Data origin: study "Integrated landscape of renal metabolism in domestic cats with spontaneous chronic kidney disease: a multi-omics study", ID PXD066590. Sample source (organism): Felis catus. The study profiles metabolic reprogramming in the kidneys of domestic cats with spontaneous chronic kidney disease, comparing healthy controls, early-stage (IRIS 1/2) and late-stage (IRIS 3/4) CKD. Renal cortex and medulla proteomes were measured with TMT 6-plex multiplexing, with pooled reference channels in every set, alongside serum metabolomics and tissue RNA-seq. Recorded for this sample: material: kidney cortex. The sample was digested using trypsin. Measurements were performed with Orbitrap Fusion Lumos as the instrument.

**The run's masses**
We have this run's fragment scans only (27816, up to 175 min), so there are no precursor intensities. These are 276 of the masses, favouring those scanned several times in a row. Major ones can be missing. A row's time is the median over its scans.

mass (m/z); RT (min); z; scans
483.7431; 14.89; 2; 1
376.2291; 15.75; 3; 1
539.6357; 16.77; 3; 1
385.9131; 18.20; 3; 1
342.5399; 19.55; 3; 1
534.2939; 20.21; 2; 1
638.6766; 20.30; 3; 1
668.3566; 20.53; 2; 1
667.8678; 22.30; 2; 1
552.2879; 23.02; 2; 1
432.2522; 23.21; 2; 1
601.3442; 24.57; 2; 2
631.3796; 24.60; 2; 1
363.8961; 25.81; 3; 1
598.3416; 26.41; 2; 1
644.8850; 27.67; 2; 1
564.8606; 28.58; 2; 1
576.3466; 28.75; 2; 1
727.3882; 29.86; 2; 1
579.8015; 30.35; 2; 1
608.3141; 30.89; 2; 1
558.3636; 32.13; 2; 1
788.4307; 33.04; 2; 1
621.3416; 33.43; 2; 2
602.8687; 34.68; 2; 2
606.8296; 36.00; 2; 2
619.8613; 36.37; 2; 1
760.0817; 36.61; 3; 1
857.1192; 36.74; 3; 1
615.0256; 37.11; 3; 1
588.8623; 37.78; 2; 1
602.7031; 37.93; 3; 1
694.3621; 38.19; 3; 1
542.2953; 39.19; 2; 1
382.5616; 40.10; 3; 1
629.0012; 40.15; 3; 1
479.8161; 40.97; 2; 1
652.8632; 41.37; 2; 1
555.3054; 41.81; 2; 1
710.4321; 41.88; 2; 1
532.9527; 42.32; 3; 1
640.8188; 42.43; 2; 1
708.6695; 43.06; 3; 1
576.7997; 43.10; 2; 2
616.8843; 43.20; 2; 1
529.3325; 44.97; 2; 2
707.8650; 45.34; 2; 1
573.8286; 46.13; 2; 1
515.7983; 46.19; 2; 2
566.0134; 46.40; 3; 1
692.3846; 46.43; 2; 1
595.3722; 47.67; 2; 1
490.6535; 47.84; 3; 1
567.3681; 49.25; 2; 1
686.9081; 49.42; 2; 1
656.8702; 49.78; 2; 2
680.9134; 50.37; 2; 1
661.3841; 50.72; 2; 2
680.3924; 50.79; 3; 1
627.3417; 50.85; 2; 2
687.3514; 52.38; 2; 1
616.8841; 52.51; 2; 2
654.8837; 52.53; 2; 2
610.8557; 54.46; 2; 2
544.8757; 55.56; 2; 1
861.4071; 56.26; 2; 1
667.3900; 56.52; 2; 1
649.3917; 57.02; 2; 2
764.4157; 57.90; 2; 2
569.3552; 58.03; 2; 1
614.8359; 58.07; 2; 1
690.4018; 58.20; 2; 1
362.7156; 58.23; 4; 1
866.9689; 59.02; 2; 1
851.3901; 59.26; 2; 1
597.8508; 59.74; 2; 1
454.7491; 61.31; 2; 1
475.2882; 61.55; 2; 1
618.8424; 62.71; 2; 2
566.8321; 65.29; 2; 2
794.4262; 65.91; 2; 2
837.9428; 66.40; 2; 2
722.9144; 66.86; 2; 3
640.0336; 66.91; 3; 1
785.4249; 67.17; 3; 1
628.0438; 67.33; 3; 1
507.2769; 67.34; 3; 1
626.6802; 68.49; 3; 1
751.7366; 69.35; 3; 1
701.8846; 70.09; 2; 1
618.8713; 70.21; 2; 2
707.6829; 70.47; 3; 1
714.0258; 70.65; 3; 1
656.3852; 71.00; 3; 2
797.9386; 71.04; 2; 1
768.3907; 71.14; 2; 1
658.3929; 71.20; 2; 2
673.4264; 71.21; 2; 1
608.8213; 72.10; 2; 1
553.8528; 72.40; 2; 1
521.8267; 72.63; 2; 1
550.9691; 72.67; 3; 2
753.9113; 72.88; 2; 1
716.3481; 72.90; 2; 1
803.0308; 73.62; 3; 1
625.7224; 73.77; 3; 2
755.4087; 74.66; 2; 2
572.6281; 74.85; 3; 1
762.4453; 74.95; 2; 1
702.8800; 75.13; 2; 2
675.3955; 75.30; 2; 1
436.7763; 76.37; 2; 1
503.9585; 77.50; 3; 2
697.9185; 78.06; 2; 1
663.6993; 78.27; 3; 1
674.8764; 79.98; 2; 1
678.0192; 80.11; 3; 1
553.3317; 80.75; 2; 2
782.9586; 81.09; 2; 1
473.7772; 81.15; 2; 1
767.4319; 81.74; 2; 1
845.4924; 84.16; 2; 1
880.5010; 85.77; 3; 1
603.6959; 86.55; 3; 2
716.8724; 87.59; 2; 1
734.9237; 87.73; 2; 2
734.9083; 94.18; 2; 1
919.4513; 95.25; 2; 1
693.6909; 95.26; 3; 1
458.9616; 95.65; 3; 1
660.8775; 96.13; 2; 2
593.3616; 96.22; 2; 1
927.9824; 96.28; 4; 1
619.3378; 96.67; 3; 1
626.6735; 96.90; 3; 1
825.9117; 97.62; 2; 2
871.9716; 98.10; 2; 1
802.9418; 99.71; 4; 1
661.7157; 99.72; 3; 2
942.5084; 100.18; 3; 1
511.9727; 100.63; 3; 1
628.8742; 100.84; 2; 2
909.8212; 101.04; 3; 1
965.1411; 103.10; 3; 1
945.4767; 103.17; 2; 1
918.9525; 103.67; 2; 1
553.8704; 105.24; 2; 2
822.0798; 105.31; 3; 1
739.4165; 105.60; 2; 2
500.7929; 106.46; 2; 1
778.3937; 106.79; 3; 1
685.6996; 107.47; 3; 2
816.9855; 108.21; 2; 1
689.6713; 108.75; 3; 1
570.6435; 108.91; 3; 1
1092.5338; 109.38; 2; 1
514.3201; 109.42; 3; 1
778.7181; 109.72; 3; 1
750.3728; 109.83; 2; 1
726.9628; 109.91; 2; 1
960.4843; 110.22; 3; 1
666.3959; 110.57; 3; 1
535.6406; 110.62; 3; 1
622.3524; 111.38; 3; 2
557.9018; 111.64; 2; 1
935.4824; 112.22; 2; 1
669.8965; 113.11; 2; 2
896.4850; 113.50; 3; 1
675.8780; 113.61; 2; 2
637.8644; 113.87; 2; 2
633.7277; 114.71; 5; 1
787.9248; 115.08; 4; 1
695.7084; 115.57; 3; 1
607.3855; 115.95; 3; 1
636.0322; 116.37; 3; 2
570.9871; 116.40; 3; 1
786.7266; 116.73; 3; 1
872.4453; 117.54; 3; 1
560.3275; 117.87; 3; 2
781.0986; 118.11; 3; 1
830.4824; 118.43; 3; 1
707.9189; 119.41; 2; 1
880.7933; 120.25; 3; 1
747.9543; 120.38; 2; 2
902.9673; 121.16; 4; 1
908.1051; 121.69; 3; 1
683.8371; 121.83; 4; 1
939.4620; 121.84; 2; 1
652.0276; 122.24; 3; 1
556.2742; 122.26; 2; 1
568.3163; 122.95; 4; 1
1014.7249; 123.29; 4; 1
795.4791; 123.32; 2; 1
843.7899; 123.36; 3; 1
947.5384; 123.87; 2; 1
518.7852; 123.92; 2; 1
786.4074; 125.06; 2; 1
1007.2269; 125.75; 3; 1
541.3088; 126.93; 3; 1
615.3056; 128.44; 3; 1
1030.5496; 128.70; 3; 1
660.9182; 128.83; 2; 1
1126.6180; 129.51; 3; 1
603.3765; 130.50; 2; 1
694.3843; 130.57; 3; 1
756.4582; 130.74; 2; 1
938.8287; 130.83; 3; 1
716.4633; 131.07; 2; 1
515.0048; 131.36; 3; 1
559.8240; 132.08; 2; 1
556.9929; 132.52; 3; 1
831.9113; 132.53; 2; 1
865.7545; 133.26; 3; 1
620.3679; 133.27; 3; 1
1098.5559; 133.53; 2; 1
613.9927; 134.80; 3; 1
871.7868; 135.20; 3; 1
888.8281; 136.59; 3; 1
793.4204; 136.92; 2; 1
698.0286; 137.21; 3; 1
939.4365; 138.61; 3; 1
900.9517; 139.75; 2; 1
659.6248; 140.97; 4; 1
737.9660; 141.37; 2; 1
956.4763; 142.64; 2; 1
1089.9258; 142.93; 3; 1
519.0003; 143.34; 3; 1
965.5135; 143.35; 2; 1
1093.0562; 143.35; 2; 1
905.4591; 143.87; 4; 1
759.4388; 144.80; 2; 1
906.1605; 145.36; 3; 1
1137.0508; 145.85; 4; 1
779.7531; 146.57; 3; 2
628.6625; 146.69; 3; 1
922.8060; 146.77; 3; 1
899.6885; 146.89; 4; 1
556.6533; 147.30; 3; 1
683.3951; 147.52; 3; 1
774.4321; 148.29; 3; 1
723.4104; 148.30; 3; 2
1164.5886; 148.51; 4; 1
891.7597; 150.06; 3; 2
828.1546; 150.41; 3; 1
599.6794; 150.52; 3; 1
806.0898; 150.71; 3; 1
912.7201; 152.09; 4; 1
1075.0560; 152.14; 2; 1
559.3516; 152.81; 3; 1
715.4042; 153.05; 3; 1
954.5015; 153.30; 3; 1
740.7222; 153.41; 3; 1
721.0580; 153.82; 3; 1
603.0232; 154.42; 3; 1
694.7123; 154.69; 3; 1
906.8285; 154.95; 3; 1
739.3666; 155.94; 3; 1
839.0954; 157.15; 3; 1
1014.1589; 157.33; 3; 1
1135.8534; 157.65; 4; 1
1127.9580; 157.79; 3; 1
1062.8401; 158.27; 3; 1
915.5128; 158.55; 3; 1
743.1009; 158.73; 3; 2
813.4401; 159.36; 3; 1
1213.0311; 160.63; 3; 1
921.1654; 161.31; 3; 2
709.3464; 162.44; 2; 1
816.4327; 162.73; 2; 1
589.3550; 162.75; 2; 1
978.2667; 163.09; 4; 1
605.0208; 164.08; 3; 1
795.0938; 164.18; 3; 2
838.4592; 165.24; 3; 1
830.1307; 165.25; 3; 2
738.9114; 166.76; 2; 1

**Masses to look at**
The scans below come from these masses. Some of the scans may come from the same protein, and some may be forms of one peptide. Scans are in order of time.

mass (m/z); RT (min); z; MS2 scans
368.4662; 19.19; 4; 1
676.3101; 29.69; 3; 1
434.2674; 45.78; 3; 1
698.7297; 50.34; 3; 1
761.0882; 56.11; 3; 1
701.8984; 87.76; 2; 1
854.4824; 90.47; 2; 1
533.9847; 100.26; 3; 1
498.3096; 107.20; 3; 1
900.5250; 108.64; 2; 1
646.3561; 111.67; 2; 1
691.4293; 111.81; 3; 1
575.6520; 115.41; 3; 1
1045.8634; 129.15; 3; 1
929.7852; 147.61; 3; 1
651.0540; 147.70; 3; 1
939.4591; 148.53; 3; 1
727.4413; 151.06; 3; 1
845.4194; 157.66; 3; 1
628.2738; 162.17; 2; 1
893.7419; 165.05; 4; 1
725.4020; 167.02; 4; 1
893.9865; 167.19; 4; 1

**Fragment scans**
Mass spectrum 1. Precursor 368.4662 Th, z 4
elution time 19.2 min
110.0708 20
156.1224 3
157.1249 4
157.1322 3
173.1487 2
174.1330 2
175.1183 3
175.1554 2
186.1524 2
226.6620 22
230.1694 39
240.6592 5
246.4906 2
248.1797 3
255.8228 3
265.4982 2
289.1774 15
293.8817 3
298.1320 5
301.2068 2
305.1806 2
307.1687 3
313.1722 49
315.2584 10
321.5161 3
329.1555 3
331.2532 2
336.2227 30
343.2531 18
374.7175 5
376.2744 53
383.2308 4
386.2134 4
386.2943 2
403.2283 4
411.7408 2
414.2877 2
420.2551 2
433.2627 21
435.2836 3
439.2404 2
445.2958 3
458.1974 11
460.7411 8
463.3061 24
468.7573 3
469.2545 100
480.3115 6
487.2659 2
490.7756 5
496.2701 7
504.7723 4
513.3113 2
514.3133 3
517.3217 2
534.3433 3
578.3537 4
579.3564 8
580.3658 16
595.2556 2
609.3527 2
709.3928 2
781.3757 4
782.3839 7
Sequence: (+229.16)-LHERGDASK(+229.16)
Est. probability: 0.99
Not ruled out: none found
Source protein: 3-hydroxyacyl-CoA dehydrogenase (HADH, A0ABI7YC58)
Annotated peaks: H immonium = 110.0708, intact tag = 230.1694, b2(2+) = 240.6592, b4(3+) = 255.8228, b3(2+) = 305.1806, b6(3+) = 313.1722, a1 = 315.2584, int. RGD = 329.1555, b1 = 343.2531, b4-NH3(2+) = 374.7175, y1 = 376.2744, b4(2+) = 383.2308, b5-NH3(2+) = 403.2283, b5(2+) = 411.7408, y2-H2O = 445.2958, int. ERGD = 458.1974, b6-NH3(2+) = 460.7411, y2 = 463.3061, b6(2+) = 469.2545, b2 = 480.3115, y7-H2O(2+) = 487.2659, y7(2+) = 496.2701, b7(2+) = 504.7723, y3-NH3 = 517.3217, y3 = 534.3433, b3 = 609.3527

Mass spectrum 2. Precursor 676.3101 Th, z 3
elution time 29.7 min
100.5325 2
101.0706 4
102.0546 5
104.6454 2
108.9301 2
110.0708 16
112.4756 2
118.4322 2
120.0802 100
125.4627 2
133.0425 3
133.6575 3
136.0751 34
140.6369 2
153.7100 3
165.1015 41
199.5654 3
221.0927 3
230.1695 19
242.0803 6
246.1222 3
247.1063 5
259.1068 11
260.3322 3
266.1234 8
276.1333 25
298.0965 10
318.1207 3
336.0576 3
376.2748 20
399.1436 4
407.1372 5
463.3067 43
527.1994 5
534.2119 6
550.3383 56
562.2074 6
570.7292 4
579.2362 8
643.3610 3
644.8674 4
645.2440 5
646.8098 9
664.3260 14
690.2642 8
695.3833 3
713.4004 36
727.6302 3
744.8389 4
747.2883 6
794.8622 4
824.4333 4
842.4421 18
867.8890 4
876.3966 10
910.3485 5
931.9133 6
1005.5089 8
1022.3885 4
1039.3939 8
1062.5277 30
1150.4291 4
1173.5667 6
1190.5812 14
Sequence: no reliable match

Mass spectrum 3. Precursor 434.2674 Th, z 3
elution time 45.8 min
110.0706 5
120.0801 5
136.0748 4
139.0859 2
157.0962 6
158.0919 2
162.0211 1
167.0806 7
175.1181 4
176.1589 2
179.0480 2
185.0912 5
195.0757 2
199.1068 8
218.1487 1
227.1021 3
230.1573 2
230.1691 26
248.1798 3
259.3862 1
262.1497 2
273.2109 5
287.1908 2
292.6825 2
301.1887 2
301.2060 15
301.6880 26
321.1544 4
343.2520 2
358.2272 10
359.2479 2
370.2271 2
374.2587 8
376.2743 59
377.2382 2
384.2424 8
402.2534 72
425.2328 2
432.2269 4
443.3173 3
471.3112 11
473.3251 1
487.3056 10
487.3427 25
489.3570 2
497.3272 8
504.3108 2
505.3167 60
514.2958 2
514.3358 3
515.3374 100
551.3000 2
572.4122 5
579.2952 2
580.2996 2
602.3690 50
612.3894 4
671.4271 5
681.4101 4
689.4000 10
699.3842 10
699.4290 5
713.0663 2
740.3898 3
Sequence: (+229.16)-ATLPSPEK(+229.16)
Est. probability: 0.99
Not ruled out: none found
Source protein: Ubiquitin-like modifier-activating enzyme 1 (UBA1, A0ABI7WAR7)
Annotated peaks: int. PS-CO = 157.0962, int. PS-H2O = 167.0806, int. PS = 185.0912, int. PE-CO = 199.1068, int. PE = 227.1021, intact tag = 230.1691, a1 = 273.2109, y3-H2O(2+) = 292.6825, b1 = 301.2060, y3(2+) = 301.6880, y1-NH3 = 359.2479, a2 = 374.2587, y1 = 376.2743, b2-H2O = 384.2424, b2 = 402.2534, y2-H2O = 487.3056, a3 = 487.3427, b3-H2O = 497.3272, y2 = 505.3167, b3 = 515.3374, y3 = 602.3690, b4 = 612.3894, b5-H2O = 681.4101, y4 = 689.4000

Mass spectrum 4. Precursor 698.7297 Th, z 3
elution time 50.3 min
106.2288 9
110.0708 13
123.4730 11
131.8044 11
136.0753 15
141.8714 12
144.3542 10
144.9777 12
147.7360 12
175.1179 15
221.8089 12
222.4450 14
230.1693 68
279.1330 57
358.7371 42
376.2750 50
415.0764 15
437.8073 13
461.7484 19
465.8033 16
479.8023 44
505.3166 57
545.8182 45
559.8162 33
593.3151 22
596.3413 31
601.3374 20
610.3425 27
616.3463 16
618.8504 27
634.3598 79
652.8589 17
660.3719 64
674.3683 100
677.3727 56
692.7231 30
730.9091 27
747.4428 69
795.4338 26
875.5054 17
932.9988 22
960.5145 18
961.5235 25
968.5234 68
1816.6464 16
Sequence: (+229.16)-K(+229.16)ELEC(+57.02)TQLEEK(+229.16)
Est. probability: 0.99
Not ruled out: none found
Source protein: Early endosome antigen 1 (EEA1, A0ABI7XHW7)
Annotated peaks: intact tag = 230.1693, b2(2+) = 358.7371, y1 = 376.2750, b4(2+) = 479.8023, y2 = 505.3166, b5(2+) = 559.8162, b6-H2O(2+) = 601.3374, b6(2+) = 610.3425, y3-H2O = 616.3463, y3 = 634.3598, b7(2+) = 674.3683, prec-H2O(3+) = 692.7231, b8(2+) = 730.9091, y4 = 747.4428, b9(2+) = 795.4338, y5 = 875.5054

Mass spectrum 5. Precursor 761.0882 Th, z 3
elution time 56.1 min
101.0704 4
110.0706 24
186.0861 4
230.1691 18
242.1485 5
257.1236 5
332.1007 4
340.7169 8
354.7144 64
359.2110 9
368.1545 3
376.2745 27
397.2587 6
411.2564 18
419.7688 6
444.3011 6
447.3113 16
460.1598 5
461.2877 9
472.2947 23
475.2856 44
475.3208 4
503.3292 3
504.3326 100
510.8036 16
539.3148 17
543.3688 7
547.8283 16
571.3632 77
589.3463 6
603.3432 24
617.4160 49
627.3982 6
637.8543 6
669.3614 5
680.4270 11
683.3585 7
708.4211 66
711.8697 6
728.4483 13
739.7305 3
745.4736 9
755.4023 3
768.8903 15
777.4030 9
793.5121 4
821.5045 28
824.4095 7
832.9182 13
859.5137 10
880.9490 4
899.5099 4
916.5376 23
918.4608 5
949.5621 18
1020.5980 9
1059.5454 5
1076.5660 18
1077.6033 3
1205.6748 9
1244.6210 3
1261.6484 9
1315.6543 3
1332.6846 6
Sequence: (+229.16)-EIVHLQAGQC(+57.02)GNQIGAK(+229.16)
Est. probability: 0.50
Not ruled out: (+229.16)-EIVHIQAGQC(+57.02)GNQIGAK(+229.16) (0.50)
Mass alone cannot separate the I and L versions.
Source protein: Tubulin beta chain (TUBB4B, A0ABI8AL25)
Annotated peaks (best match): Q immonium = 101.0704, H immonium = 110.0706, int. GQ = 186.0861, intact tag = 230.1691, int. LQ = 242.1485, int. QAG = 257.1236, int. C(+57.02)GN = 332.1007, b4(2+) = 354.7144, b1 = 359.2110, y1 = 376.2745, b5(2+) = 411.2564, a2 = 444.3011, y2 = 447.3113, int. QC(+57.02)GN = 460.1598, b2 = 472.2947, b6(2+) = 475.2856, y3 = 504.3326, b7(2+) = 510.8036, b8(2+) = 539.3148, a3 = 543.3688, b3 = 571.3632, b9(2+) = 603.3432, y4 = 617.4160, a4 = 680.4270, b10(2+) = 683.3585, b4 = 708.4211, b11(2+) = 711.8697, y5-NH3 = 728.4483, y5 = 745.4736, prec-NH3(3+) = 755.4023, b12(2+) = 768.8903, a5 = 793.5121, b5 = 821.5045, b13-NH3(2+) = 824.4095, b13(2+) = 832.9182, y6 = 859.5137, b14-NH3(2+) = 880.9490, y7-NH3 = 899.5099, y7 = 916.5376, b6 = 949.5621, b7 = 1020.5980, y8-NH3 = 1059.5454, y8 = 1076.5660, b9 = 1205.6748, y10-NH3 = 1244.6210, y10 = 1261.6484, y11-NH3 = 1315.6543, y11 = 1332.6846

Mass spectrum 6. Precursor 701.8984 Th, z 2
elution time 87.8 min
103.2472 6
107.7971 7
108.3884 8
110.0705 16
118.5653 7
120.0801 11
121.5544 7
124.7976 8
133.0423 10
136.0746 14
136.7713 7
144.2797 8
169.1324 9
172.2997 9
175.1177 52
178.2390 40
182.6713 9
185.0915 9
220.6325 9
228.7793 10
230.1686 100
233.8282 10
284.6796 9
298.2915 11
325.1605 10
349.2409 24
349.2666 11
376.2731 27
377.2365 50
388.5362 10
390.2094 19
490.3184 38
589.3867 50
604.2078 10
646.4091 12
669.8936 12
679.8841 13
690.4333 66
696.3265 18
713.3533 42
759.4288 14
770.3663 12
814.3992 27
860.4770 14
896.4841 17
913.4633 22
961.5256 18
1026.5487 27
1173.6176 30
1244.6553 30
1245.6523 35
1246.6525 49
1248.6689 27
Sequence: (+229.16)-FLVTPPEGSAR
Est. probability: 0.99
Not ruled out: none found
Source protein: Microtubule associated protein 7 (MAP7, A0ABI7WUP8)
Annotated peaks: F immonium = 120.0801, y1 = 175.1177, intact tag = 230.1686, a1 = 349.2409, b1 = 377.2365, y4 = 390.2094, b2 = 490.3184, b3 = 589.3867, b4 = 690.4333, y7-NH3 = 696.3265, y7 = 713.3533, y8 = 814.3992, y9 = 913.4633, y10 = 1026.5487

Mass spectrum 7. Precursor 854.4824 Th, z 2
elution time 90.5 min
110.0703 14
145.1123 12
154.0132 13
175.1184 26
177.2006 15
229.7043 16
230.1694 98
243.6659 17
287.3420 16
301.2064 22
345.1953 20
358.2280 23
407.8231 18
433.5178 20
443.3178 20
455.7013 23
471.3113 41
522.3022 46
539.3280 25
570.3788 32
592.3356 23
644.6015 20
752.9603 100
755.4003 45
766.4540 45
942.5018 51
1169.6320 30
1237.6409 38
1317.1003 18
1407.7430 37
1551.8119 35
Sequence: (+229.16)-AGIVQEDVQPPGLR
Est. probability: 0.99
Not ruled out: none found
Source protein: Small integral membrane protein 20 (ATP5MC3, A0ABI7WCZ3)
Annotated peaks: y1 = 175.1184, intact tag = 230.1694, b1 = 301.2064, b2 = 358.2280, a3 = 443.3178, b3 = 471.3113, y5-NH3 = 522.3022, y5 = 539.3280, b4 = 570.3788, y7 = 766.4540, b7 = 942.5018, b9 = 1169.6320, y11 = 1237.6409, y13 = 1407.7430

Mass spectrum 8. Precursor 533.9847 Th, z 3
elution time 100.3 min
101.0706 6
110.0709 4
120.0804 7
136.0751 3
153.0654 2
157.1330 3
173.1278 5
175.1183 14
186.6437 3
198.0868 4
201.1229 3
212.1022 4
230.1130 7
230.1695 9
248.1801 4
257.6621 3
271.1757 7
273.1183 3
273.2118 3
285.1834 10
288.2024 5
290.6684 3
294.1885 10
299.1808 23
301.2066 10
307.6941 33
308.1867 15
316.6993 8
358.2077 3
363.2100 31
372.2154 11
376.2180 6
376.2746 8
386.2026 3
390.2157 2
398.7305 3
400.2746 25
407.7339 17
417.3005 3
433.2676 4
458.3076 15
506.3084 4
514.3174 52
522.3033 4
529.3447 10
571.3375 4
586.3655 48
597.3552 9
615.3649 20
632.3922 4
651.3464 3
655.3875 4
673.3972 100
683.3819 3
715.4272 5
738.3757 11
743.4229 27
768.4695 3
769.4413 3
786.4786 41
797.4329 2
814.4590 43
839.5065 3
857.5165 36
Sequence: (+229.16)-AVNTQALSGAGILR
Est. probability: 0.99
Not ruled out: none found
Source protein: Sorting nexin-2 (SNX2, A0ABI7YB64)
Annotated peaks: Q immonium = 101.0706, int. LS-CO = 173.1278, y1 = 175.1183, int. LS = 201.1229, int. TQ-H2O = 212.1022, int. TQ = 230.1130, intact tag = 230.1695, y2-NH3 = 271.1757, int. SGAG = 273.1183, a1 = 273.2118, y2 = 288.2024, b1 = 301.2066, b2 = 400.2746, y4 = 458.3076, b3 = 514.3174, y5 = 529.3447, y6 = 586.3655, b4-H2O = 597.3552, b4 = 615.3649, y7-H2O = 655.3875, y7 = 673.3972, a5 = 715.4272, b5 = 743.4229, y8-H2O = 768.4695, y8 = 786.4786, b6-NH3 = 797.4329, b6 = 814.4590, y9-H2O = 839.5065, y9 = 857.5165

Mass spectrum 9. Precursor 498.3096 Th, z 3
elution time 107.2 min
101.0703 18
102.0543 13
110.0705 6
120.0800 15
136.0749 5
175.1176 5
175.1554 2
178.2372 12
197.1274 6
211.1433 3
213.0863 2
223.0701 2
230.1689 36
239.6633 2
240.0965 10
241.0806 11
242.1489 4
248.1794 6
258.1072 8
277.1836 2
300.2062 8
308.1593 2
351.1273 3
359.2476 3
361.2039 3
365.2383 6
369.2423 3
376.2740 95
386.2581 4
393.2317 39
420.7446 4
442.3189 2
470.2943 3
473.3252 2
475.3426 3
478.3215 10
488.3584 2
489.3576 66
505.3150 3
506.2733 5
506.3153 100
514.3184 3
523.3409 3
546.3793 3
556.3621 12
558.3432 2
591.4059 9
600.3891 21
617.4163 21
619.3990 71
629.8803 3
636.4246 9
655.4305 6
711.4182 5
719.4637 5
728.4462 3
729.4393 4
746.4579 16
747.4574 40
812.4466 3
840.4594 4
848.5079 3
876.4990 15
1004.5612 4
Sequence: (+229.16)-YLLQEQLK(+229.16)
Est. probability: 0.99
Not ruled out: none found
Source protein: Lon protease homolog, mitochondrial (LONP1, A0ABI7ZML1)
Annotated peaks: Q immonium = 101.0703, E immonium = 102.0543, Y immonium = 136.0749, intact tag = 230.1689, int. QE-H2O = 240.0965, int. LQ = 242.1489, int. QE = 258.1072, y1-NH3 = 359.2476, a1 = 365.2383, y1 = 376.2740, b1 = 393.2317, a2 = 478.3215, y2 = 489.3576, b2 = 506.3153, a3 = 591.4059, y3-NH3 = 600.3891, y3 = 617.4163, b3 = 619.3990, a4 = 719.4637, y4-H2O = 728.4462, b4-H2O = 729.4393, y4 = 746.4579, b4 = 747.4574, a5 = 848.5079, b5 = 876.4990, b6 = 1004.5612

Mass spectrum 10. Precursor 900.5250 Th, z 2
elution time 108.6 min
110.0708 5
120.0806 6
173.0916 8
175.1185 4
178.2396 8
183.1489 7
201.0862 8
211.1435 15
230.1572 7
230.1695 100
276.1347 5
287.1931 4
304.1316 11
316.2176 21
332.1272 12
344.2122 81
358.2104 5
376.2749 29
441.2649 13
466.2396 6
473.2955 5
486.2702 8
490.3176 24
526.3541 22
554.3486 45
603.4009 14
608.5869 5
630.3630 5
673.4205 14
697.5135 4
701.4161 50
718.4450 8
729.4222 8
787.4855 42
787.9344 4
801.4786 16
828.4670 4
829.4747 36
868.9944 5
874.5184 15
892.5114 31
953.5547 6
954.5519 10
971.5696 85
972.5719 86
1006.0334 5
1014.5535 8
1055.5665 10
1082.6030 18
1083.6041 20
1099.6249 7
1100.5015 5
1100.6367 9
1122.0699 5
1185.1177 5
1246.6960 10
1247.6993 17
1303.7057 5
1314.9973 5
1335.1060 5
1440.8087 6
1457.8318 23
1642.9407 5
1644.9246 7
Sequence: (+229.16)-NPLFQPSPSLNK(+229.16)
Est. probability: 0.99
Not ruled out: none found
Source protein: 3-hydroxyacyl-CoA dehydrogenase (HADH, A0ABI7YC58)
Annotated peaks: F immonium = 120.0806, int. PL-CO = 183.1489, int. PL = 211.1435, intact tag = 230.1695, int. FQ = 276.1347, a1 = 316.2176, b1 = 344.2122, int. PLF = 358.2104, y1 = 376.2749, b2 = 441.2649, y2-NH3 = 473.2955, int. PLFQ = 486.2702, y2 = 490.3176, a3 = 526.3541, b3 = 554.3486, y3 = 603.4009, a4 = 673.4205, b4 = 701.4161, y5 = 787.4855, a5 = 801.4786, b5 = 829.4747, y6 = 874.5184, y7-H2O = 953.5547, y7-NH3 = 954.5519, y7 = 971.5696, y7 iso1 = 972.5719, y8-NH3 = 1082.6030, y8-NH3 iso1 = 1083.6041, y8 = 1099.6249, y8 iso1 = 1100.6367, y9 = 1246.6960

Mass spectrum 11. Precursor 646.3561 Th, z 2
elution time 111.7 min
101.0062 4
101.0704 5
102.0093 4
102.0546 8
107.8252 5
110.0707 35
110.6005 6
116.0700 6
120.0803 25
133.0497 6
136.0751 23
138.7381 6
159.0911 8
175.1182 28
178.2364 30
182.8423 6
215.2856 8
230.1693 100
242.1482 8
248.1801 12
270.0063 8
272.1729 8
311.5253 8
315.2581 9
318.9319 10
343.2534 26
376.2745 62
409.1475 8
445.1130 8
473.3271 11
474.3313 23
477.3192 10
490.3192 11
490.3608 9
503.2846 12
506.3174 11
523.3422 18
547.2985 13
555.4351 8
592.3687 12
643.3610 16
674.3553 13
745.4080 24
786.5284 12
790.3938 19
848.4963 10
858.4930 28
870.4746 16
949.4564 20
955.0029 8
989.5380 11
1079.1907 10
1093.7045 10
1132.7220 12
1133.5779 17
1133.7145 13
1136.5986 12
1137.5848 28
Sequence: (+229.16)-IC(+57.02)LEIMQR
Est. probability: 0.99
Not ruled out: none found
Source protein: Vigilin (HDLBP, A0ABI7XHM9)
Annotated peaks: Q immonium = 101.0704, E immonium = 102.0546, y1 = 175.1182, intact tag = 230.1693, a1 = 315.2581, b1 = 343.2534, b2 = 503.2846, y4 = 547.2985, b4 = 745.4080, b5 = 858.4930, y7 = 949.4564, b6 = 989.5380

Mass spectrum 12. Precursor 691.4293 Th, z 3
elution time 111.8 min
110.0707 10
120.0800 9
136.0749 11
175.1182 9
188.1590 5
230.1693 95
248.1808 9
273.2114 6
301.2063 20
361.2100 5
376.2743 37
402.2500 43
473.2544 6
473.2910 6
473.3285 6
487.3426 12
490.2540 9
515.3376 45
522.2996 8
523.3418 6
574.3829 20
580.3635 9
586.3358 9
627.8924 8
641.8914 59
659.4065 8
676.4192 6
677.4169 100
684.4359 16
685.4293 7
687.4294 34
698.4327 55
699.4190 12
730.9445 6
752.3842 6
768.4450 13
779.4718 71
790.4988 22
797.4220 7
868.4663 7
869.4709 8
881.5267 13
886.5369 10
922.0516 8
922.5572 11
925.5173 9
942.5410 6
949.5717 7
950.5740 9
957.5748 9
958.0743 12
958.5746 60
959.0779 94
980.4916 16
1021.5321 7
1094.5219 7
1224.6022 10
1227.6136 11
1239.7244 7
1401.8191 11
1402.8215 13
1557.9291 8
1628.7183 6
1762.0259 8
Relative to scan 3, this peptide measures about 771.49 Da heavier. Shared peaks include that scan's b1, b2, b3 and y1. Shifted by that mass, divided by the ion's charge: that scan's y3(2+) to 687.4294 (y8(2+) here).
Sequence: (+229.16)-ATLPSPEK(+229.16)LPGFK(+229.16)
Est. probability: 0.99
Not ruled out: none found
Source protein: Ubiquitin-like modifier-activating enzyme 1 (UBA1, A0ABI7WAR7)
Annotated peaks: F immonium = 120.0800, intact tag = 230.1693, a1 = 273.2114, b1 = 301.2063, y1 = 376.2743, b2 = 402.2500, a3 = 487.3426, b3 = 515.3376, y2 = 523.3418, y6(2+) = 574.3829, y3 = 580.3635, b8(2+) = 641.8914, y4-H2O = 659.4065, y4 = 677.4169, prec-H2O(3+) = 685.4293, y8(2+) = 687.4294, b9(2+) = 698.4327, b5 = 699.4190, y9(2+) = 730.9445, int. PSPEK(+229.16) = 768.4450, y10(2+) = 779.4718, y5 = 790.4988, int. PSPEK(+229.16)L = 881.5267, y12(2+) = 886.5369, b7 = 925.5173, y10 = 1557.9291

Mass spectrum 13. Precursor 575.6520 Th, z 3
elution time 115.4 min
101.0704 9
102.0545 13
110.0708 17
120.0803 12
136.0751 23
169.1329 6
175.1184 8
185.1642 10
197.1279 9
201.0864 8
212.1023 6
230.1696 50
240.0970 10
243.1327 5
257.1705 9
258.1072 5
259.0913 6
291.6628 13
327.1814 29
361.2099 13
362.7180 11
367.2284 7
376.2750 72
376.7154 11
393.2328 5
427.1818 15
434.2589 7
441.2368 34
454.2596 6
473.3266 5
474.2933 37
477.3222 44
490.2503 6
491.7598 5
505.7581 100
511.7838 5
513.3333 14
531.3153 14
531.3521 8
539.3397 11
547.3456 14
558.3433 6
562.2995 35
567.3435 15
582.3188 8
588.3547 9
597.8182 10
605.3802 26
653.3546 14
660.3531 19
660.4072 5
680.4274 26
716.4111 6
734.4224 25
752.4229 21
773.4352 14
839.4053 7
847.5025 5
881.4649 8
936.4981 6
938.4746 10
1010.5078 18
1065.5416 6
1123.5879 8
Sequence: (+229.16)-GFPEIYEFHK(+229.16)
Est. probability: 0.99
Not ruled out: none found
Source protein: Neutrophil cytosolic factor 1 (NCF1, A0ABI7YJC1)
Annotated peaks: E immonium = 102.0545, H immonium = 110.0708, F immonium = 120.0803, Y immonium = 136.0751, intact tag = 230.1696, y2(2+) = 257.1705, y1 = 376.2750, b2 = 434.2589, y2 = 513.3333, b3 = 531.3153, y7(2+) = 597.8182, b4 = 660.3531, y3 = 660.4072, b5 = 773.4352, b6 = 936.4981, b7 = 1065.5416
Probable second peptide in the scan: (+229.16)-HSQAVEELAEQLEQTK(+229.16)/4 at m/z 575.31, with b2 = 454.2596, y2 = 477.3222, b3 = 582.3188, y3 = 605.3802, b4 = 653.3546, y4 = 734.4224, b5 = 752.4229, y5 = 847.5025, b6 = 881.4649, b7 = 1010.5078, b8 = 1123.5879

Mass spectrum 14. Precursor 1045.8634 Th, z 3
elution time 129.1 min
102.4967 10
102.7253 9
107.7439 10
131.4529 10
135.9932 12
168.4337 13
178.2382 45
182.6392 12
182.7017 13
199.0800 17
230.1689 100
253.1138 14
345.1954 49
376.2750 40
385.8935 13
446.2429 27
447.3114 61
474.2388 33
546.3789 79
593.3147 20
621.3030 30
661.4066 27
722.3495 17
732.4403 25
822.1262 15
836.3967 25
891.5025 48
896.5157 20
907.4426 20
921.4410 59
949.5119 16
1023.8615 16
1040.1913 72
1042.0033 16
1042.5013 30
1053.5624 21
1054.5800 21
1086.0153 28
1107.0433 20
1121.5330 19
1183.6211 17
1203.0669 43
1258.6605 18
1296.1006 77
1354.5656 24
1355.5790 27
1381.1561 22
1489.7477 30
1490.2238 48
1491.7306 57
Sequence: (+229.16)-DEFTNTC(+57.02)AADK(+229.16)EIESAYADVAK(+229.16)
Est. probability: 0.99
Not ruled out: none found
Source protein: Chloride intracellular channel protein (CLIC5, A0ABI7Z8C3)
Annotated peaks: intact tag = 230.1689, b1 = 345.1954, y1 = 376.2750, a2 = 446.2429, y2 = 447.3114, b2 = 474.2388, y3 = 546.3789, a3 = 593.3147, b3 = 621.3030, y4 = 661.4066, b4 = 722.3495, y5 = 732.4403, b5 = 836.3967, y12(2+) = 891.5025, y7-NH3 = 949.5119, prec-NH3(3+) = 1040.1913, b14(2+) = 1042.0033, b14(2+) iso1 = 1042.5013, y8 = 1053.5624, b10 = 1354.5656, b10 iso1 = 1355.5790

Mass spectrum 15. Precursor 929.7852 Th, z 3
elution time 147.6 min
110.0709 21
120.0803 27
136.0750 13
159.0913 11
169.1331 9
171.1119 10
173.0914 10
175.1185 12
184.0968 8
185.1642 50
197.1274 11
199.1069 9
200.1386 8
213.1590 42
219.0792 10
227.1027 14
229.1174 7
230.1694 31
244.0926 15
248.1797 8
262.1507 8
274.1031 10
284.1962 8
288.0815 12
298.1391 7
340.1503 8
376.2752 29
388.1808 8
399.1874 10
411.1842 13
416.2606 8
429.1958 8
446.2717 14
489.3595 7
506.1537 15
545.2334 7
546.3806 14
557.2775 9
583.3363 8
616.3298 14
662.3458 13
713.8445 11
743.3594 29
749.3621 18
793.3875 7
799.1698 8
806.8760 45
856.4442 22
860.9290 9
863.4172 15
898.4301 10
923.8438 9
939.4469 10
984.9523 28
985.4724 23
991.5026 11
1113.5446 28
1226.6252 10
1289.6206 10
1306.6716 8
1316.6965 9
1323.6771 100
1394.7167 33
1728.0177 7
Sequence: LVATDGAFSMDGDIAPLQEIC(+57.02)HLASR
Est. probability: 0.99
Not ruled out: none found
Source protein: Aminotransferase class I/classII large domain-containing protein (GCAT, A0ABI8A3Y7)
Annotated peaks: H immonium = 110.0709, F immonium = 120.0803, int. VA = 171.1119, int. AT = 173.0914, y1 = 175.1185, a2 = 185.1642, b2 = 213.1590, int. SM = 219.0792, int. DI = 229.1174, int. DGA = 244.0926, y2 = 262.1507, int. TDG = 274.1031, b3 = 284.1962, int. DGD = 288.0815, y4 = 446.2717, y9(2+) = 557.2775, y11(2+) = 662.3458, y6 = 743.3594, y7 = 856.4442, y9 = 1113.5446, y10 = 1226.6252, y11 = 1323.6771, y12 = 1394.7167

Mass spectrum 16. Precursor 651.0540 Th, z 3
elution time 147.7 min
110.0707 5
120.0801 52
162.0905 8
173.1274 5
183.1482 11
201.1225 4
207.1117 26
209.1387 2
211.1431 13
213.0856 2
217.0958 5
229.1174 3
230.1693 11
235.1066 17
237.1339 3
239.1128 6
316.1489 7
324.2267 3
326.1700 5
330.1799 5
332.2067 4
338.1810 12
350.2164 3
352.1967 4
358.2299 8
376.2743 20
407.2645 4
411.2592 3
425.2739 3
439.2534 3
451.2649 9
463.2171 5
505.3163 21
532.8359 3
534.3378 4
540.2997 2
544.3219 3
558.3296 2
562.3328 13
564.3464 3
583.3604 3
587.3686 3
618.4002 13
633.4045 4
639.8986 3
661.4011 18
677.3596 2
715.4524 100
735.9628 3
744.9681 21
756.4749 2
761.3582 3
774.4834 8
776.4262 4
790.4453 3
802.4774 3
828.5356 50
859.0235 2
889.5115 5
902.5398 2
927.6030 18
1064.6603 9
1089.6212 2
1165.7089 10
Sequence: FSLDPLITHVLPLEK(+229.16)
Est. probability: 0.99
Not ruled out: none found
Source protein: alcohol dehydrogenase (ADH1C, A0ABI7ZWV5)
Annotated peaks: H immonium = 110.0707, F immonium = 120.0801, int. SL-CO = 173.1274, int. PL-CO = 183.1482, int. SL = 201.1225, a2 = 207.1117, int. HV-CO = 209.1387, int. PL = 211.1431, int. DP = 213.0856, b2-H2O = 217.0958, int. LD = 229.1174, intact tag = 230.1693, b2 = 235.1066, int. HV = 237.1339, int. TH = 239.1128, int. SLD = 316.1489, int. PLI = 324.2267, int. LDP = 326.1700, b3-H2O = 330.1799, int. THV = 338.1810, int. HVL = 350.2164, int. ITH = 352.1967, y4(2+) = 358.2299, y1 = 376.2743, int. PLIT = 425.2739, int. LDPL = 439.2534, int. ITHV = 451.2649, b4 = 463.2171, y2 = 505.3163, y7(2+) = 532.8359, int. PLITH = 562.3328, y8(2+) = 583.3604, y3 = 618.4002, y9(2+) = 639.8986, int. PLITHV = 661.4011, y4 = 715.4524, y11-H2O(2+) = 735.9628, y11(2+) = 744.9681, y12(2+) = 802.4774, y5 = 828.5356, y13(2+) = 859.0235, y14(2+) = 902.5398, y6 = 927.6030, y7 = 1064.6603, y8 = 1165.7089

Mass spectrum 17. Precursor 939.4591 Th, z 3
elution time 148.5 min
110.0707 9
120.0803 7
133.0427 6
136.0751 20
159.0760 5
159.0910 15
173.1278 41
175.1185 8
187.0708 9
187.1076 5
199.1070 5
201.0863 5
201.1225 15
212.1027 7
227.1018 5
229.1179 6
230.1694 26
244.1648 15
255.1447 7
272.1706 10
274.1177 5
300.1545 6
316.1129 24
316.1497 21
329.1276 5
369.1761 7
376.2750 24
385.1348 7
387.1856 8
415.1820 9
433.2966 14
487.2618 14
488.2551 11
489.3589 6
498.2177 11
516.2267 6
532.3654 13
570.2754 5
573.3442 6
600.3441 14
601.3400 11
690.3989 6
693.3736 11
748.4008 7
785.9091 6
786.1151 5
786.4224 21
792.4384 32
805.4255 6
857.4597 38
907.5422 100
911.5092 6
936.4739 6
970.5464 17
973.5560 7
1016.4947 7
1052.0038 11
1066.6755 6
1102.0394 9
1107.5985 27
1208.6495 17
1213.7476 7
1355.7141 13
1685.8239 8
Sequence: SIDAEVVAC(+57.02)SVDSQFTHLAWINTPR
Est. probability: 0.99
Not ruled out: none found
Source protein: thioredoxin-dependent peroxiredoxin (PRDX4, A0ABI7W0Z5)
Annotated peaks: H immonium = 110.0707, F immonium = 120.0803, C(cam) immonium = 133.0427, int. DA-CO = 159.0760, W immonium = 159.0910, a2 = 173.1278, y1 = 175.1185, int. DA = 187.0708, int. SV = 187.1076, int. TP = 199.1070, int. AE = 201.0863, b2 = 201.1225, int. ID = 229.1179, y2-NH3 = 255.1447, y2 = 272.1706, int. IDA = 300.1545, int. DAE = 316.1129, b3 = 316.1497, b4-H2O = 369.1761, b4 = 387.1856, int. DAEV = 415.1820, y4 = 487.2618, b5-H2O = 498.2177, b5 = 516.2267, y5 = 600.3441, y13(2+) = 785.9091, y6 = 786.4224, y7 = 857.4597, y16(2+) = 936.4739, y8 = 970.5464, y17(2+) = 1016.4947, y18(2+) = 1052.0038, y9 = 1107.5985, y10 = 1208.6495, y11 = 1355.7141, y14 = 1685.8239

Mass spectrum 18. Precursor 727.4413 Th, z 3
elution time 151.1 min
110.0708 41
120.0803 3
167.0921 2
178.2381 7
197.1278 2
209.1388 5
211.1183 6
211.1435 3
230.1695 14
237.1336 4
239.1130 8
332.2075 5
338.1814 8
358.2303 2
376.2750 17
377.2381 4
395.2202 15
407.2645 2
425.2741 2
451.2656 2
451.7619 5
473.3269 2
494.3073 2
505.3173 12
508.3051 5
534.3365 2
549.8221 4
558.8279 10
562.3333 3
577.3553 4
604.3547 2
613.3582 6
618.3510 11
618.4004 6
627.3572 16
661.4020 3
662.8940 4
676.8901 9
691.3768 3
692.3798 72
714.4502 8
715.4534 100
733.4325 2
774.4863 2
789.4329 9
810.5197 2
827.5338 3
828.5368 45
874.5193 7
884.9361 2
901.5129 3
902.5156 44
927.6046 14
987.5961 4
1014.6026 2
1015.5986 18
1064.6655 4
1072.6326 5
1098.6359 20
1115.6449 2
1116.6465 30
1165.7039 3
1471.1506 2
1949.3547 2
Compared with scan 16, the neutral mass is about 229.16 Da heavier. Recurring here: scan 16's y2, y3, y4, y4(2+), y5, y6, y7 and y8. Moved by the same mass: scan 16's b4 to 692.3798.
Sequence: (+229.16)-FSLDPLITHVLPLEK(+229.16)
Est. probability: 0.99
Not ruled out: none found
Source protein: alcohol dehydrogenase (ADH1C, A0ABI7ZWV5)
Annotated peaks: H immonium = 110.0708, F immonium = 120.0803, int. HV-CO = 209.1388, int. TH-CO = 211.1183, int. PL = 211.1435, intact tag = 230.1695, int. HV = 237.1336, int. TH = 239.1130, int. THV = 338.1814, y4(2+) = 358.2303, y1 = 376.2750, b1 = 377.2381, int. PLIT = 425.2741, int. ITHV = 451.2656, y2 = 505.3173, int. PLITH = 562.3333, b3 = 577.3553, b9-H2O(2+) = 618.3510, y3 = 618.4004, b9(2+) = 627.3572, int. PLITHV = 661.4020, b10(2+) = 676.8901, b4 = 692.3798, y4 = 715.4534, b11(2+) = 733.4325, b5 = 789.4329, y5-H2O = 810.5197, y5 = 828.5368, a6 = 874.5193, b6 = 902.5156, y6 = 927.6046, b7 = 1015.5986, y7 = 1064.6655, b8-H2O = 1098.6359, b8 = 1116.6465, y8 = 1165.7039

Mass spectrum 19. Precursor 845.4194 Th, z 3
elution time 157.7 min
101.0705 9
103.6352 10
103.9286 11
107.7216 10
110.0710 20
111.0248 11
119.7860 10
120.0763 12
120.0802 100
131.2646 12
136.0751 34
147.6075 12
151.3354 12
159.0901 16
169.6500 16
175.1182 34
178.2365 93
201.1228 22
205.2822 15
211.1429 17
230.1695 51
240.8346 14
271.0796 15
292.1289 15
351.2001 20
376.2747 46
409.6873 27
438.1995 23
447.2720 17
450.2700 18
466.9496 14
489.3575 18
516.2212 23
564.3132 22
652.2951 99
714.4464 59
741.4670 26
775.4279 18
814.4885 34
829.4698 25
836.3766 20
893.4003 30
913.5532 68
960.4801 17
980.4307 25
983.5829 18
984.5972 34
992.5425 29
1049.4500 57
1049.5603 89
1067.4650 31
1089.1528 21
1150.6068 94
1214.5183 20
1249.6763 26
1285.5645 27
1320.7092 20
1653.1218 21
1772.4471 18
Sequence: (+229.16)-FC(+57.02)DPSGSSFAVTGYDLAEILR
Est. probability: 0.99
Not ruled out: none found
Source protein: WD repeat-containing protein 54 beta-propeller domain-containing protein (WDR54, A0ABI7YEN1)
Annotated peaks: F immonium = 120.0802, Y immonium = 136.0751, y1 = 175.1182, int. VT = 201.1228, intact tag = 230.1695, b3 = 652.2951, y6 = 714.4464, y7 = 829.4698, b5 = 836.3766, b6 = 893.4003, b7 = 980.4307, y8 = 992.5425, b8-H2O = 1049.4500, y9 = 1049.5603, b8 = 1067.4650, y10 = 1150.6068, b9 = 1214.5183, y11 = 1249.6763, b10 = 1285.5645, y12 = 1320.7092

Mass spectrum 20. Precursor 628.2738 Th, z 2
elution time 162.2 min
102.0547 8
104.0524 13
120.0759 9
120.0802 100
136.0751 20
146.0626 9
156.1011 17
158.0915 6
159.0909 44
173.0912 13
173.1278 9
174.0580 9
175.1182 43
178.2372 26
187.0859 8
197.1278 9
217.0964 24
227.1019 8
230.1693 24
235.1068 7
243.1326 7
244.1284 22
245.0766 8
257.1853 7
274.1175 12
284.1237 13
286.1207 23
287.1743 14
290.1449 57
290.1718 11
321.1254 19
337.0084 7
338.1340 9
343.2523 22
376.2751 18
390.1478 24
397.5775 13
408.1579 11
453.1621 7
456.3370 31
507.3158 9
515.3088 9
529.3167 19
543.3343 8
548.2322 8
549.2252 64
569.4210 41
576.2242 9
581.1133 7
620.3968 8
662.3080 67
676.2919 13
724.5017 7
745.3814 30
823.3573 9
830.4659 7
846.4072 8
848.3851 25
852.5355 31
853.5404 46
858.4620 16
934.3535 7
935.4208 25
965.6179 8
Sequence: (+42.01)-MFSWLGSDDR
Est. probability: 0.99
Not ruled out: none found
Source protein: EH domain containing 3 (EHD3, A0ABI7WSP7)
Annotated peaks: M immonium = 104.0524, F immonium = 120.0802, a1 = 146.0626, y1-NH3 = 158.0915, W immonium = 159.0909, b1 = 174.0580, y1 = 175.1182, int. FS-H2O = 217.0964, int. FS = 235.1068, int. SW = 274.1175, y2 = 290.1449, b2 = 321.1254, b3-H2O = 390.1478, b3 = 408.1579, y5 = 549.2252, b4-H2O = 576.2242, y6 = 662.3080, y7 = 848.3851, y8 = 935.4208

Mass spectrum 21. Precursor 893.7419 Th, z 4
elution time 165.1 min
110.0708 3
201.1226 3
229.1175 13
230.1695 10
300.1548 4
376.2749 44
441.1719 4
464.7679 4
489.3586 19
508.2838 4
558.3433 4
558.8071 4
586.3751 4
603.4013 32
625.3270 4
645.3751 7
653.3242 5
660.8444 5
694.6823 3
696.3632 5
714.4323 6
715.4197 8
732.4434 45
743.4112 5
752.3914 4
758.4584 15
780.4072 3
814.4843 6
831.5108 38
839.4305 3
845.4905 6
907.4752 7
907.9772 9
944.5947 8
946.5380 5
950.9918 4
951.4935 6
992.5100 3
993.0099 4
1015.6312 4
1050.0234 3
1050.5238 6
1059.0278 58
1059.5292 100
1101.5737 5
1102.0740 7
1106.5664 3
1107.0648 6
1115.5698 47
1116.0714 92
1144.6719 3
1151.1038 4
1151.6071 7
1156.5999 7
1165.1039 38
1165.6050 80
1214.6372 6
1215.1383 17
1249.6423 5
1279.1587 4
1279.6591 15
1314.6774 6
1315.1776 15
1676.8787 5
Sequence: (+229.16)-TLNSISTSTDAASVVHSTDLVVEAIVENLK(+229.16)
Est. probability: 0.99
Not ruled out: none found
Source protein: 3-hydroxyacyl-CoA dehydrogenase (HADH, A0ABI7YC58)
Annotated peaks: H immonium = 110.0708, int. SI = 201.1226, int. DL = 229.1175, intact tag = 230.1695, int. VEA = 300.1548, y1 = 376.2749, int. HSTD = 441.1719, y2 = 489.3586, b3 = 558.3433, y3-NH3 = 586.3751, y3 = 603.4013, b4 = 645.3751, y4-H2O = 714.4323, y4-NH3 = 715.4197, y4 = 732.4434, b5 = 758.4584, y5-NH3 = 814.4843, y5 = 831.5108, b6 = 845.4905, b16(2+) = 907.4752, b16(2+) iso1 = 907.9772, y6 = 944.5947, b7 = 946.5380, b17(2+) = 950.9918, b17(2+) iso1 = 951.4935, b18-H2O(2+) = 992.5100, b18-NH3(2+) = 993.0099, y7 = 1015.6312, b19-H2O(2+) = 1050.0234, b19-NH3(2+) = 1050.5238, b19(2+) = 1059.0278, b19(2+) iso1 = 1059.5292, b20-H2O(2+) = 1106.5664, b20-NH3(2+) = 1107.0648, b20(2+) = 1115.5698, b20(2+) iso1 = 1116.0714, y8 = 1144.6719, b21-NH3(2+) = 1156.5999, b21(2+) = 1165.1039, b21(2+) iso1 = 1165.6050, b22(2+) = 1214.6372, b22(2+) iso1 = 1215.1383, b10 = 1249.6423, b23(2+) = 1279.1587, b24(2+) = 1314.6774, b24(2+) iso1 = 1315.1776, b15 = 1676.8787

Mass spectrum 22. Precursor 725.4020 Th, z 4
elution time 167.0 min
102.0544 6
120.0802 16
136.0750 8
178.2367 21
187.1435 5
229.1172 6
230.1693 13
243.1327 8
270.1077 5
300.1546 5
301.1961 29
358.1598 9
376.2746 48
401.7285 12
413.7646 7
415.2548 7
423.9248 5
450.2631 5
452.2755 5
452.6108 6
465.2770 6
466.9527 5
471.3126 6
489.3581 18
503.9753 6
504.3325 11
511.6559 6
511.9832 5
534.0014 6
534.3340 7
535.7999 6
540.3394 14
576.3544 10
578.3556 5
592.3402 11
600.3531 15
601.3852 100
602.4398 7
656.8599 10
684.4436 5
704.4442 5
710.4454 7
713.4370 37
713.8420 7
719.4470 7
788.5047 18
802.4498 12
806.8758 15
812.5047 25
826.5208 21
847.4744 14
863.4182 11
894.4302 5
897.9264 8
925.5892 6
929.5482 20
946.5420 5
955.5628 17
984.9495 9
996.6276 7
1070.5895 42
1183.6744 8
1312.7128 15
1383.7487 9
Sequence: (+229.16)-IQEIIEDLEAQVTIEC(+57.02)AIPQK(+229.16)
Est. probability: 0.99
Not ruled out: none found
Source protein: Vigilin (HDLBP, A0ABI7XHM9)
Annotated peaks: E immonium = 102.0544, int. DL = 229.1172, intact tag = 230.1693, int. EI = 243.1327, y3(2+) = 301.1961, int. IED = 358.1598, y1 = 376.2746, b2 = 471.3126, y2 = 504.3325, b3 = 600.3531, y3 = 601.3852, b4 = 713.4370, b5 = 826.5208, b6 = 955.5628, b7 = 1070.5895, b8 = 1183.6744, b9 = 1312.7128, b10 = 1383.7487

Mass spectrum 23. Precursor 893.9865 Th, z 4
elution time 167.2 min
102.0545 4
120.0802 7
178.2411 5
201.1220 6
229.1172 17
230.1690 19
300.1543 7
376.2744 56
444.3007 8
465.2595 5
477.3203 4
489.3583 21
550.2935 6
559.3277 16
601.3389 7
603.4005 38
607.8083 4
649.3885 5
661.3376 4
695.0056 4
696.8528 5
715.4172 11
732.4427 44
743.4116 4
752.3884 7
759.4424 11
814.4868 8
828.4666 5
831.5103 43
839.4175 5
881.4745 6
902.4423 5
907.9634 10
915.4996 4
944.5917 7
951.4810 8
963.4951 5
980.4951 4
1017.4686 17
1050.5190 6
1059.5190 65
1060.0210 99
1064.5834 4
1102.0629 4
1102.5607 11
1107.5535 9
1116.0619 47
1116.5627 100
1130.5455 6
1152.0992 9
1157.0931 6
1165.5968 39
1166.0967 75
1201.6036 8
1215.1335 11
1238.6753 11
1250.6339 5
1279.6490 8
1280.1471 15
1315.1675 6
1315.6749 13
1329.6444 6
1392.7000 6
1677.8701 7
Relative to scan 21, this peptide measures about 0.98 Da heavier. Recurring here: scan 21's y1, y2, y3, y4, y5 and y6. Moved by the same mass, divided by the ion's charge: that scan's b3 to 559.3277, b5 to 759.4424, b10 to 1250.6339, b15 to 1677.8701, b16(2+) to 907.9634.
Sequence: (+229.16)-TLN(+0.98)SISTSTDAASVVHSTDLVVEAIVENLK(+229.16)
Est. probability: 0.98
Not ruled out: none found
Source protein: 3-hydroxyacyl-CoA dehydrogenase (HADH, A0ABI7YC58)
Annotated peaks: E immonium = 102.0545, int. SI = 201.1220, int. LN(+0.98) = 229.1172, intact tag = 230.1690, int. VEA = 300.1543, y1 = 376.2744, b2 = 444.3007, y2 = 489.3583, b3 = 559.3277, y3 = 603.4005, y4-NH3 = 715.4172, y4 = 732.4427, b5 = 759.4424, y5-NH3 = 814.4868, b6-H2O = 828.4666, y5 = 831.5103, b16(2+) = 907.9634, y6 = 944.5917, b17(2+) = 951.4810, b19-H2O(2+) = 1050.5190, b19(2+) = 1059.5190, b19(2+) iso1 = 1060.0210, b20-NH3(2+) = 1107.5535, b20(2+) = 1116.0619, b20(2+) iso1 = 1116.5627, b21-NH3(2+) = 1157.0931, b21(2+) = 1165.5968, b21(2+) iso1 = 1166.0967, b22(2+) = 1215.1335, b10 = 1250.6339, b23(2+) = 1279.6490, b23(2+) iso1 = 1280.1471, b24(2+) = 1315.1675, b24(2+) iso1 = 1315.6749, b12 = 1392.7000, b15 = 1677.8701

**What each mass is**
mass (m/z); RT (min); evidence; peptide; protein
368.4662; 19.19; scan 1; (+229.16)-LHERGDASK(+229.16); HADH
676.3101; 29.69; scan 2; not assigned; -
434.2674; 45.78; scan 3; (+229.16)-ATLPSPEK(+229.16); UBA1
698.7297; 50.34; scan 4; (+229.16)-K(+229.16)ELEC(+57.02)TQLEEK(+229.16); EEA1
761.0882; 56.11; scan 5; (+229.16)-EIVHLQAGQC(+57.02)GNQIGAK(+229.16) (I or L uncertain); TUBB4B
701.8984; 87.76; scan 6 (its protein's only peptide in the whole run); (+229.16)-FLVTPPEGSAR; MAP7 (rests on one peptide)
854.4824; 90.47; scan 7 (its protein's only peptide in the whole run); (+229.16)-AGIVQEDVQPPGLR; ATP5MC3 (rests on one peptide)
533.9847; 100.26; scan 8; (+229.16)-AVNTQALSGAGILR; SNX2
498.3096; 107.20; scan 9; (+229.16)-YLLQEQLK(+229.16); LONP1
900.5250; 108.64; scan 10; (+229.16)-NPLFQPSPSLNK(+229.16); HADH
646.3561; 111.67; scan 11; (+229.16)-IC(+57.02)LEIMQR; HDLBP
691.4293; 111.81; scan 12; (+229.16)-ATLPSPEK(+229.16)LPGFK(+229.16); UBA1
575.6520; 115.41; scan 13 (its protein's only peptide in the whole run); (+229.16)-GFPEIYEFHK(+229.16); NCF1 (rests on one peptide)
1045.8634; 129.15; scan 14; (+229.16)-DEFTNTC(+57.02)AADK(+229.16)EIESAYADVAK(+229.16); CLIC5
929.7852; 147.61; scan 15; LVATDGAFSMDGDIAPLQEIC(+57.02)HLASR; GCAT
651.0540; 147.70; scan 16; FSLDPLITHVLPLEK(+229.16); ADH1C
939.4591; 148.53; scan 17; SIDAEVVAC(+57.02)SVDSQFTHLAWINTPR; PRDX4
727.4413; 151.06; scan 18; (+229.16)-FSLDPLITHVLPLEK(+229.16); ADH1C
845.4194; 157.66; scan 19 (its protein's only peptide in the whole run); (+229.16)-FC(+57.02)DPSGSSFAVTGYDLAEILR; WDR54 (rests on one peptide)
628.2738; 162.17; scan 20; (+42.01)-MFSWLGSDDR; EHD3
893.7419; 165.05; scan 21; (+229.16)-TLNSISTSTDAASVVHSTDLVVEAIVENLK(+229.16); HADH
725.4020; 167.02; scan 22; (+229.16)-IQEIIEDLEAQVTIEC(+57.02)AIPQK(+229.16); HDLBP
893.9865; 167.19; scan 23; (+229.16)-TLN(+0.98)SISTSTDAASVVHSTDLVVEAIVENLK(+229.16); HADH

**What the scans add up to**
- Scans 1, 10, 21 and 23: 3 peptides of 3-hydroxyacyl-CoA dehydrogenase (HADH, A0ABI7YC58). These scans cover residues 96-125, 233-241 and 284-295 of its 314 residues.
- Scans 3 and 12: 2 peptides of Ubiquitin-like modifier-activating enzyme 1 (UBA1, A0ABI7WAR7). These scans cover residues 845-857 of its 1072 residues.
- Scans 11 and 22: 2 peptides of Vigilin (HDLBP, A0ABI7XHM9). These scans cover residues 103-110 and 863-883 of its 1268 residues.